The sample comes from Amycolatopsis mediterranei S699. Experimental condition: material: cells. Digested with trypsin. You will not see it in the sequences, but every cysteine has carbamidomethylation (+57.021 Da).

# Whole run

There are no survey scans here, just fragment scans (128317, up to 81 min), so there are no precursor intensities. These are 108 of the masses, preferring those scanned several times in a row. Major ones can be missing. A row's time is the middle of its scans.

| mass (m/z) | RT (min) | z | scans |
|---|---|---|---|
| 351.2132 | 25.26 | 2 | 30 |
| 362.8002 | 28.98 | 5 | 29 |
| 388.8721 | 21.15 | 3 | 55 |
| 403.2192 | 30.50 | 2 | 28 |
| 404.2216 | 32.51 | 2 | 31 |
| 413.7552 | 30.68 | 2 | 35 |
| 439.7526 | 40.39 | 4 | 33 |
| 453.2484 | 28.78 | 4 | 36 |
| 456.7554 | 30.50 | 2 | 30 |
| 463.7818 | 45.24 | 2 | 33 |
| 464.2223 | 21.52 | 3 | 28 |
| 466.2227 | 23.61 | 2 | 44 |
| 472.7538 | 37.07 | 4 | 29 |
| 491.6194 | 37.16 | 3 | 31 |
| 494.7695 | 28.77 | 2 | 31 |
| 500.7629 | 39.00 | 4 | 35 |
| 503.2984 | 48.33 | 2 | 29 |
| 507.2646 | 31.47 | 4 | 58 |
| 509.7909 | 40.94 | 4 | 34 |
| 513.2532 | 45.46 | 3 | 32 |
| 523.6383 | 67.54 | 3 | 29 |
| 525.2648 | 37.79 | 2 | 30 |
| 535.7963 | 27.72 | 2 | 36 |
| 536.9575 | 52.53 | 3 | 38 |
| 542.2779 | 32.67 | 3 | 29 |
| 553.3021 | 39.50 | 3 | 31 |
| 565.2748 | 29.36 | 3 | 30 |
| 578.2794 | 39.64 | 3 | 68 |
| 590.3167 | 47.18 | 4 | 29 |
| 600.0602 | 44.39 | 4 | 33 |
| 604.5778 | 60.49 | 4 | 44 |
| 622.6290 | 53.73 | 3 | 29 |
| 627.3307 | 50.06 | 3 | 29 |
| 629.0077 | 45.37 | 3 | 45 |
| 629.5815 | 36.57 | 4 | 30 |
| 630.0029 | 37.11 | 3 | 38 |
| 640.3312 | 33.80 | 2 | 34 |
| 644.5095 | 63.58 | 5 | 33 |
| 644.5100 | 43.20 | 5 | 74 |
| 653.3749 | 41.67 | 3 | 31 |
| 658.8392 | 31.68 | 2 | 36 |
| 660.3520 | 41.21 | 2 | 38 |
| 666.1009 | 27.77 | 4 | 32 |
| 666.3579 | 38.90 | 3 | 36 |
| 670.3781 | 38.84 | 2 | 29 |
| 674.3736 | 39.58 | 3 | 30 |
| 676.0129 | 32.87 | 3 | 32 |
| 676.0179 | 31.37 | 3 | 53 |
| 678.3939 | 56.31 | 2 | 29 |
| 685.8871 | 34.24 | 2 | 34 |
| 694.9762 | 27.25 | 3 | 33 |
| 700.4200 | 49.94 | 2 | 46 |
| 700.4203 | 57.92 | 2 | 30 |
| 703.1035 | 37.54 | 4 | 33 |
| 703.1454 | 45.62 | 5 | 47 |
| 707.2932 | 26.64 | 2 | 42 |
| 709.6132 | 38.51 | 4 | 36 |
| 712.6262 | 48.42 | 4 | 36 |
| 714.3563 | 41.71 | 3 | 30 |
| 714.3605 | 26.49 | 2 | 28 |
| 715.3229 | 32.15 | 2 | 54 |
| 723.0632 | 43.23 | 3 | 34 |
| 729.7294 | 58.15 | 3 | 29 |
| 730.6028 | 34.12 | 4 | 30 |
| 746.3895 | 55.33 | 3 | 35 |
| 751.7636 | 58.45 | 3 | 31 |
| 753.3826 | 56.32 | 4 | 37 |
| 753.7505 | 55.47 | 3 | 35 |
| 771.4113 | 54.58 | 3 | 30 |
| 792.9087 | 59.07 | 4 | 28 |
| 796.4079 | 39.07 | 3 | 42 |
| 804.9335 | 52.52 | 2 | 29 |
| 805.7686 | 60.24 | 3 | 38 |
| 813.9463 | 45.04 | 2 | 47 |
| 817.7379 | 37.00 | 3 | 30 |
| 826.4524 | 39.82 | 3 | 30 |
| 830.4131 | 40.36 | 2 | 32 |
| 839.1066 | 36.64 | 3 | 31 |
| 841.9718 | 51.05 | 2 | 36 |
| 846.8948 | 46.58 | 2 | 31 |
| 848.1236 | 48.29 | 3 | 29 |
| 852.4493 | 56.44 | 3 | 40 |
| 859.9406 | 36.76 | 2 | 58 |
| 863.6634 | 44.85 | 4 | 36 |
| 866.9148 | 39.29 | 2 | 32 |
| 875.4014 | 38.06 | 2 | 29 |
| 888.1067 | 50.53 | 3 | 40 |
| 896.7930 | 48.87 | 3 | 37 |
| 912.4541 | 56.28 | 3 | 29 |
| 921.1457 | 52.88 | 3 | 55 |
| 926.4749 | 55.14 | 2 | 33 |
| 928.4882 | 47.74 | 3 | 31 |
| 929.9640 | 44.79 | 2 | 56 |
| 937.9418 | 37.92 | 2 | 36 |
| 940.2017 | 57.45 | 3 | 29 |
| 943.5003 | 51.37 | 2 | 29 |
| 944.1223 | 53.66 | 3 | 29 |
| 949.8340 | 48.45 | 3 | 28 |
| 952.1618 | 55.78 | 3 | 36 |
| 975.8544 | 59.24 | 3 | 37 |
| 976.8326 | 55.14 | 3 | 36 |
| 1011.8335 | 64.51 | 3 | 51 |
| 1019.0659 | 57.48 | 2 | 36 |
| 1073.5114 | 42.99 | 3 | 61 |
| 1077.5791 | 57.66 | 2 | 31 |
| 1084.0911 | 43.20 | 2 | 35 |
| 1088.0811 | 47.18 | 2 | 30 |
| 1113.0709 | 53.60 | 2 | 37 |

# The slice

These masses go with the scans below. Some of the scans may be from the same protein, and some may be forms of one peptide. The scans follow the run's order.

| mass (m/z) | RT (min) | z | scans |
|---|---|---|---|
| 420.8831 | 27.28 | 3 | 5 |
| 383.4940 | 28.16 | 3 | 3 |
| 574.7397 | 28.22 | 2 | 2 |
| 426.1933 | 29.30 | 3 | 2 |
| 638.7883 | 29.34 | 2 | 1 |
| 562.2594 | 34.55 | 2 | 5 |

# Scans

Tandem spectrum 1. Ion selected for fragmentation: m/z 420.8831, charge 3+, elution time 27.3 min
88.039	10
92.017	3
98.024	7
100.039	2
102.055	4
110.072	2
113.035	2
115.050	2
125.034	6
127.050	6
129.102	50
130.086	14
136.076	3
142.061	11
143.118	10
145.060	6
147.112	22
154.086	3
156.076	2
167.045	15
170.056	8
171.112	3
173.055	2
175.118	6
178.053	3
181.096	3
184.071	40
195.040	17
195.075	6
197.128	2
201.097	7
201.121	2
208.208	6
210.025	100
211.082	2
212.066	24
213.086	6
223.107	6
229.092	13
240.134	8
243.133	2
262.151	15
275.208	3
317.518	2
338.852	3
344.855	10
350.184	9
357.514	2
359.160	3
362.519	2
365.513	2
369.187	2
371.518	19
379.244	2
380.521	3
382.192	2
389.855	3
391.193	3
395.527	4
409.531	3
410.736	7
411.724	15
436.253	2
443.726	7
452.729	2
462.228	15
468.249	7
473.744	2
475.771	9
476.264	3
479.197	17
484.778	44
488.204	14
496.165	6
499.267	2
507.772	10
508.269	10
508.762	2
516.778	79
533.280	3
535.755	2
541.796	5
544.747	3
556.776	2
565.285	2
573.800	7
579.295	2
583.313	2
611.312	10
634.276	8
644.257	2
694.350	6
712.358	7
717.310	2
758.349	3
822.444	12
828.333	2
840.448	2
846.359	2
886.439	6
Best candidate: NNPDRLEM[+15.9949]KK
Posterior probability: 0.99
From: Large ribosomal subunit protein bL33 (rpmG, A0A9R0NR43)
Explained peaks: 88.039 = Imm-D; 102.055 = Imm-E; 129.102 = y1-18; 130.086 = y1-17; 147.112 = y1; 201.097 = a2; 211.082 = b2-18; 212.066 = b2-17; 229.092 = b2; 275.208 = y2; 344.855 = y8^3; 369.187 = internal-PDR; 410.736 = y6^2; 436.253 = y7-64^2; 468.249 = y7^2; 484.778 = y8-64^2; 507.772 = y8-18^2; 508.269 = y8-17^2; 516.778 = y8^2; 533.280 = y4-18; 541.796 = y9-64^2; 565.285 = y9-17^2; 573.800 = y9^2; 611.312 = internal-PDRLE; 758.349 = internal-PDRLEM[+15.9949]

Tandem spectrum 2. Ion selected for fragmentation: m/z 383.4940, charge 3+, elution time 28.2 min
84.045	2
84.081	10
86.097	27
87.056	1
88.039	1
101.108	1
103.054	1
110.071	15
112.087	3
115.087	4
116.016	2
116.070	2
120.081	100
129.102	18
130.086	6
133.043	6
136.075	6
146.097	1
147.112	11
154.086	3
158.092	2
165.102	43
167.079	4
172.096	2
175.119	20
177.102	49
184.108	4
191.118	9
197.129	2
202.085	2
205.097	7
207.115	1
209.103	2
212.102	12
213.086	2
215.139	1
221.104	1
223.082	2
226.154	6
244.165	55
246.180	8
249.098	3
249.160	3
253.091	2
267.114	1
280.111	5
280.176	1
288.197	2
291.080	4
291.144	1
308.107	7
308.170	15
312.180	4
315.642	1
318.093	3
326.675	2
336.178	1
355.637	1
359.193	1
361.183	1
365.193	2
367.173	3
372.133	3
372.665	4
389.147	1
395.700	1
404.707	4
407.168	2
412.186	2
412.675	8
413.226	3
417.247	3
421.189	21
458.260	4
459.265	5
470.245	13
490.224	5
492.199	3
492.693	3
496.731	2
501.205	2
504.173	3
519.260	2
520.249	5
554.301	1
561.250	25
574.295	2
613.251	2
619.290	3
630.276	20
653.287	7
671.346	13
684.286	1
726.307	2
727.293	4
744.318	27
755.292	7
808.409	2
Best candidate: FCPNCGTHR
Posterior probability: 0.90
From: Large ribosomal subunit protein bL33 (rpmG, A0A9R0NR43)
Explained peaks: 87.056 = Imm-N; 110.071 = Imm-H; 112.087 = Imm-R-17; 120.081 = Imm-F; 133.043 = Imm-C(cam); 158.092 = y1-17; 175.119 = y1; 207.115 = y3^2; 280.111 = a2; 308.107 = b2; 312.180 = y2; 315.642 = y5^2; 372.133 = internal-CPN; 372.665 = y6^2; 412.186 = y7-18^2; 412.675 = y7-17^2; 413.226 = y3; 421.189 = y7^2; 470.245 = y4; 492.199 = y8-18^2; 492.693 = y8-17^2; 501.205 = y8^2; 613.251 = y5-17; 630.276 = y5; 726.307 = y6-18; 727.293 = y6-17; 744.318 = y6
Probably mixed in: LTQHPDGGVAR (3+), giving 215.139 = b2; 459.265 = y5; 574.295 = y6; 671.346 = y7; 808.409 = y8

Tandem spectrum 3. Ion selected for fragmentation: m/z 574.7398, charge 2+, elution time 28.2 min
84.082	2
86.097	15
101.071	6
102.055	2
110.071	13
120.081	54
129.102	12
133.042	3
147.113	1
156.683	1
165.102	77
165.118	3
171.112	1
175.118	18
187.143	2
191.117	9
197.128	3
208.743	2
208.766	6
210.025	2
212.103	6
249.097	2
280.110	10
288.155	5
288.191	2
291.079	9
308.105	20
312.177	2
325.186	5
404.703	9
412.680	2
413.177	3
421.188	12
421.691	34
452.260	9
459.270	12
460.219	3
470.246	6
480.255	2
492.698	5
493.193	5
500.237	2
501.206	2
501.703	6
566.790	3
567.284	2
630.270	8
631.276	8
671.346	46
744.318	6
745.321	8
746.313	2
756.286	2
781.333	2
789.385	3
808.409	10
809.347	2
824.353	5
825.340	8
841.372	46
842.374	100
Same neutral mass as scan 2, at another charge and at about the same time. Recurring here: that scan's b2, y1, y2, y4, y5, y6, y7^2 and y8^2.
Best candidate: FCPNCGTHR
Posterior probability: 0.99
From: Large ribosomal subunit protein bL33 (rpmG, A0A9R0NR43)
Explained peaks: 110.071 = Imm-H; 120.081 = Imm-F; 133.042 = Imm-C(cam); 175.118 = y1; 280.110 = a2; 308.105 = b2; 312.177 = y2; 412.680 = y7-17^2; 413.177 = y7-17^2 iso1; 421.188 = y7^2; 470.246 = y4; 501.206 = y8^2; 630.270 = y5; 744.318 = y6; 841.372 = y7

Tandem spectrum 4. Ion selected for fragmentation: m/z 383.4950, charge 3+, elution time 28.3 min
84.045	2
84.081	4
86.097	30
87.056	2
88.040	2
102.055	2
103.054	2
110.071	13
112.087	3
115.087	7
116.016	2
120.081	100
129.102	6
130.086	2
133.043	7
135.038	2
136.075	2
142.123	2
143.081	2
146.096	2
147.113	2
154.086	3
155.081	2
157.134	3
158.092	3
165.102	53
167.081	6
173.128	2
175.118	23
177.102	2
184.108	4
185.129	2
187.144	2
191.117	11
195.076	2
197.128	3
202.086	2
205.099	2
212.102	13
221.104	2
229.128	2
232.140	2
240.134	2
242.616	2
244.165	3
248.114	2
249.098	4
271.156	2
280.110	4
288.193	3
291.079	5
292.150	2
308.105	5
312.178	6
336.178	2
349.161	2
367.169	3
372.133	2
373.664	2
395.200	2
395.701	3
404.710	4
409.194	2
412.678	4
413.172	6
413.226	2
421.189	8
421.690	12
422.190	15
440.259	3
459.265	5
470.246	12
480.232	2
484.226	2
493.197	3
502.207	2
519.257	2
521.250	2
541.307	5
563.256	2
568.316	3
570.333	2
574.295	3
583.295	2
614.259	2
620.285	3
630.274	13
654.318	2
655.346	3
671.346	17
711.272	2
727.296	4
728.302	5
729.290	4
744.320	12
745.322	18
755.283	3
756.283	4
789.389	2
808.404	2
Same neutral mass as scan 3, at another charge and at about the same time. Shared peaks include that scan's b2, y1, y2, y4, y5, y6 and y7^2.
Best candidate: FCPNCGTHR
Posterior probability: 0.99
From: Large ribosomal subunit protein bL33 (rpmG, A0A9R0NR43)
Explained peaks: 87.056 = Imm-N; 110.071 = Imm-H; 112.087 = Imm-R-17; 120.081 = Imm-F; 133.043 = Imm-C(cam); 158.092 = y1-17; 175.118 = y1; 280.110 = a2; 308.105 = b2; 312.178 = y2; 372.133 = internal-CPN; 412.678 = y7-17^2; 413.226 = y3; 421.189 = y7^2; 470.246 = y4; 630.274 = y5; 727.296 = y6-17; 744.320 = y6
Probably mixed in: LTQHPDGGVAR (3+), giving 459.265 = y5; 574.295 = y6; 671.346 = y7; 808.404 = y8

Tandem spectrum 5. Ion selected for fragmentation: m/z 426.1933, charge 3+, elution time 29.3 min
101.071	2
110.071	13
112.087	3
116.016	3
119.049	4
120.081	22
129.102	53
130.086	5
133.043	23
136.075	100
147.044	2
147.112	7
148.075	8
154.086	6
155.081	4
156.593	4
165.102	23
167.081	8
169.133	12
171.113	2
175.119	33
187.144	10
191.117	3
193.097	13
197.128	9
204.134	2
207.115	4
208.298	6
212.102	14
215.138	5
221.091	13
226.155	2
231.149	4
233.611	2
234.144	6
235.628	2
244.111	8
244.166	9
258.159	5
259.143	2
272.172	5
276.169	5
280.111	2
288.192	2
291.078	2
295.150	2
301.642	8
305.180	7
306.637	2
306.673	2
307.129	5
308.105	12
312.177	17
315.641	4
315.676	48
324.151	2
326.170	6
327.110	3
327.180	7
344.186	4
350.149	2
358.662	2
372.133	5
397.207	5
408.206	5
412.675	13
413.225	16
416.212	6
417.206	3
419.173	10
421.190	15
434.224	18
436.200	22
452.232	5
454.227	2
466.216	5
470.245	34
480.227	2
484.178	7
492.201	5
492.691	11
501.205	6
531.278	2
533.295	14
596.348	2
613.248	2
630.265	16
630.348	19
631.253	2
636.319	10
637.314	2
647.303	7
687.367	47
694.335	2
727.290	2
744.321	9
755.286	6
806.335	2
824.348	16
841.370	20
Compared with scan 3, the neutral mass is about 128.09 Da heavier. Shared peaks include that scan's y1, y2, y4, y6, y7, y7^2 and y8^2. Moved by the same mass: scan 3's b2 to 436.200 (b3 here).
Best candidate: KFCPNCGTHR
Posterior probability: 0.99
From: Large ribosomal subunit protein bL33 (rpmG, A0A9R0NR43)
Explained peaks: 110.071 = Imm-H; 112.087 = Imm-R-17; 120.081 = Imm-F; 133.043 = Imm-C(cam); 156.593 = y2^2; 175.119 = y1; 207.115 = y3^2; 235.628 = y4^2; 258.159 = b2-18; 259.143 = b2-17; 276.169 = b2; 295.150 = y2-17; 306.637 = y5-18^2; 307.129 = y5-17^2; 312.177 = y2; 315.641 = y5^2; 324.151 = b5^2; 372.133 = internal-CPN; 408.206 = a3; 412.675 = y7-17^2; 413.225 = y3; 419.173 = b3-17; 421.190 = y7^2; 436.200 = b3; 452.232 = y4-18; 470.245 = y4; 492.201 = y8-18^2; 492.691 = y8-17^2; 501.205 = y8^2; 613.248 = y5-17; 630.265 = b5-17; 647.303 = b5; 727.290 = y6-17; 744.321 = y6; 824.348 = y7-17; 841.370 = y7

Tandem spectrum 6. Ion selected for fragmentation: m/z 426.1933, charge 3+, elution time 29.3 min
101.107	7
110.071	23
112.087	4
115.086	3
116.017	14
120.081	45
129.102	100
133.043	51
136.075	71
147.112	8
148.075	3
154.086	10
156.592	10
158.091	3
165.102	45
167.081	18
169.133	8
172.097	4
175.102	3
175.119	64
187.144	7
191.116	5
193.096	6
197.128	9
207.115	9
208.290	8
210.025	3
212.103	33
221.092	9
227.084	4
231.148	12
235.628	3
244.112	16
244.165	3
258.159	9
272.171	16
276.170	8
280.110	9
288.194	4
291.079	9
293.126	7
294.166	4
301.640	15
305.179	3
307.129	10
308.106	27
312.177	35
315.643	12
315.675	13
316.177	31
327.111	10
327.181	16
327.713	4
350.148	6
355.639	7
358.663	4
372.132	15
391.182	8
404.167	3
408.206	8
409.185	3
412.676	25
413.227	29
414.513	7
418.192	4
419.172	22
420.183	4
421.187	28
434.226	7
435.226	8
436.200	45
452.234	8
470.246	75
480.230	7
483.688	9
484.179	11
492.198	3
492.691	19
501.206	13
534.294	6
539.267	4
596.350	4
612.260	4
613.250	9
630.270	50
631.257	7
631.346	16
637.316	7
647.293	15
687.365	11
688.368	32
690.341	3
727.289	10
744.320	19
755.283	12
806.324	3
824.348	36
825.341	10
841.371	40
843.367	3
The same precursor as scan 5 and at about the same time. Shared peaks include scan 5's y3^2, y4, y4^2, y5^2, y6, y7, y7^2 and y8^2.
Best candidate: KFCPNCGTHR
Posterior probability: 0.99
From: Large ribosomal subunit protein bL33 (rpmG, A0A9R0NR43)
Explained peaks: 101.107 = a1; 110.071 = Imm-H; 112.087 = Imm-R-17; 120.081 = Imm-F; 133.043 = Imm-C(cam); 156.592 = y2^2; 158.091 = y1-17; 175.119 = y1; 207.115 = y3^2; 212.103 = internal-PN; 235.628 = y4^2; 258.159 = b2-18; 276.170 = b2; 280.110 = internal-FC-28; 294.166 = y2-18; 307.129 = y5-17^2; 308.106 = internal-FC; 312.177 = y2; 315.643 = y5^2; 372.132 = internal-CPN; 404.167 = b6^2; 408.206 = a3; 412.676 = y7-17^2; 413.227 = y3; 418.192 = b3-18; 419.172 = b3-17; 421.187 = y7^2; 436.200 = b3; 452.234 = y4-18; 470.246 = y4; 492.198 = y8-18^2; 492.691 = y8-17^2; 501.206 = y8^2; 612.260 = y5-18; 613.250 = y5-17; 630.270 = y5; 647.293 = b5; 727.289 = y6-17; 744.320 = y6; 824.348 = y7-17; 841.371 = y7

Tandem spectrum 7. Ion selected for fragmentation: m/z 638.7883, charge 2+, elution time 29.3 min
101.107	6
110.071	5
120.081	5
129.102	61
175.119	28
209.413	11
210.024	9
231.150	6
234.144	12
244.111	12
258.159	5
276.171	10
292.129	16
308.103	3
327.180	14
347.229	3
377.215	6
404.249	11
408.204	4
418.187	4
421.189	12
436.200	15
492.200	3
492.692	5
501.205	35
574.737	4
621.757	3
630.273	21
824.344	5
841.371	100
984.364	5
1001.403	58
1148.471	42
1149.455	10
Same neutral mass as scan 5, at another charge and at about the same time. The peaks in common include scan 5's b2, b3, y1, y7, y7^2 and y8^2.
Best candidate: KFCPNCGTHR
Posterior probability: 0.99
From: Large ribosomal subunit protein bL33 (rpmG, A0A9R0NR43)
Explained peaks: 101.107 = a1; 110.071 = Imm-H; 120.081 = Imm-F; 175.119 = y1; 258.159 = b2-18; 276.171 = b2; 308.103 = internal-FC; 408.204 = a3; 418.187 = b3-18; 421.189 = y7^2; 436.200 = b3; 492.200 = y8-18^2; 492.692 = y8-17^2; 501.205 = y8^2; 574.737 = y9^2; 630.273 = y5; 824.344 = y7-17; 841.371 = y7; 1001.403 = y8; 1148.471 = y9

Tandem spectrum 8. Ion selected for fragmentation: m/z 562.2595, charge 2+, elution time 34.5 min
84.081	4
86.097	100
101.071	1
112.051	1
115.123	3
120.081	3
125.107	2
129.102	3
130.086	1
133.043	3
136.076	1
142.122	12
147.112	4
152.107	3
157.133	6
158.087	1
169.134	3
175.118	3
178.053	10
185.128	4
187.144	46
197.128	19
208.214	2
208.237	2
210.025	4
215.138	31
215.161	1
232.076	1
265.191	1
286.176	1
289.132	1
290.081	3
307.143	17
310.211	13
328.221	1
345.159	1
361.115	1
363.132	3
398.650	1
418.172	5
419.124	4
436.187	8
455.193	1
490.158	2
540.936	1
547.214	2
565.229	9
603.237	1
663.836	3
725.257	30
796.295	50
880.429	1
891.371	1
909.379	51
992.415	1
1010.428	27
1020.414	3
Best candidate: ITLACEECK
Posterior probability: 0.99
From: Large ribosomal subunit protein bL33 (rpmG, A0A9R0NR43)
Explained peaks: 84.081 = Imm-K-17; 86.097 = Imm-L/I; 129.102 = y1-18; 130.086 = y1-17; 133.043 = Imm-C(cam); 147.112 = y1; 157.133 = internal-LA-28; 185.128 = internal-LA; 187.144 = a2; 197.128 = b2-18; 215.138 = b2; 232.076 = internal-AC; 286.176 = internal-TLA; 289.132 = y2-18; 290.081 = internal-CE; 307.143 = y2; 310.211 = b3-18; 328.221 = b3; 345.159 = internal-LAC; 361.115 = internal-ACE; 363.132 = y5^2; 398.650 = y6^2; 418.172 = y3-18; 419.124 = internal-CEE; 436.187 = y3; 455.193 = y7^2; 490.158 = internal-ACEE; 547.214 = y4-18; 565.229 = y4; 725.257 = y5; 796.295 = y6; 891.371 = y7-18; 909.379 = y7; 992.415 = y8-18; 1010.428 = y8

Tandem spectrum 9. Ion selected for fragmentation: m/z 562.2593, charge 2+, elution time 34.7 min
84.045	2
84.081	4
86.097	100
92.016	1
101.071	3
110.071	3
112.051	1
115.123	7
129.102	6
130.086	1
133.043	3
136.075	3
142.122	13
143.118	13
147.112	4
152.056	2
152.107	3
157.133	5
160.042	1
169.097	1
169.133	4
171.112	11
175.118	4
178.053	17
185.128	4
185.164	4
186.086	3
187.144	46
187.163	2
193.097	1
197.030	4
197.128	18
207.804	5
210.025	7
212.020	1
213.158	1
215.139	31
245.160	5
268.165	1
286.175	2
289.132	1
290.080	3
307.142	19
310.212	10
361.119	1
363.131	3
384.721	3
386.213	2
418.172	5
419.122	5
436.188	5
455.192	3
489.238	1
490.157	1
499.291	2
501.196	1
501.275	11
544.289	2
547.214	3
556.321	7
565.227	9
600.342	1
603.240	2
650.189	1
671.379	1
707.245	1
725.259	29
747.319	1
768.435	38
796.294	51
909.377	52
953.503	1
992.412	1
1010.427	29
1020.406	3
Same precursor as scan 8 and at about the same time. Shared peaks include scan 8's y3, y4, y5, y5^2, y6, y7, y7^2 and y8.
Best candidate: ITLACEECK
Posterior probability: 0.99
From: Large ribosomal subunit protein bL33 (rpmG, A0A9R0NR43)
Explained peaks: 84.045 = Imm-E-18; 84.081 = Imm-K-17; 86.097 = Imm-L/I; 129.102 = y1-18; 130.086 = y1-17; 133.043 = Imm-C(cam); 147.112 = y1; 157.133 = internal-LA-28; 185.128 = internal-LA; 187.144 = a2; 197.128 = b2-18; 215.139 = b2; 268.165 = internal-TLA-18; 286.175 = internal-TLA; 289.132 = y2-18; 290.080 = internal-CE; 307.142 = y2; 310.212 = b3-18; 361.119 = internal-ACE; 363.131 = y5^2; 418.172 = y3-18; 419.122 = internal-CEE; 436.188 = y3; 455.192 = y7^2; 490.157 = internal-ACEE; 547.214 = y4-18; 565.227 = y4; 707.245 = y5-18; 725.259 = y5; 796.294 = y6; 909.377 = y7; 992.412 = y8-18; 1010.427 = y8
Probably mixed in: GIGQPAVPQTR (2+), giving 171.112 = b2; 175.118 = y1; 501.275 = y4; 600.342 = y5; 671.379 = y6; 768.435 = y7

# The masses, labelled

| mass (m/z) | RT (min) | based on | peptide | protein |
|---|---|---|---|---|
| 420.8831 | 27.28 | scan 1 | NNPDRLEM[+15.9949]KK | rpmG |
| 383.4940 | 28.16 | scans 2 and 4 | FCPNCGTHR | rpmG |
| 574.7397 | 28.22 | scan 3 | FCPNCGTHR | rpmG |
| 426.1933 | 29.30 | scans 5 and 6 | KFCPNCGTHR | rpmG |
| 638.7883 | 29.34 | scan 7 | KFCPNCGTHR | rpmG |
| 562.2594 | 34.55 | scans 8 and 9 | ITLACEECK | rpmG |

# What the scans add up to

- Scans 1, 2, 3, 4, 5, 6, 7, 8 and 9: 4 peptides of Large ribosomal subunit protein bL33 (rpmG, A0A9R0NR43). These scans cover residues 5-13 and 25-43 of its 49 residues.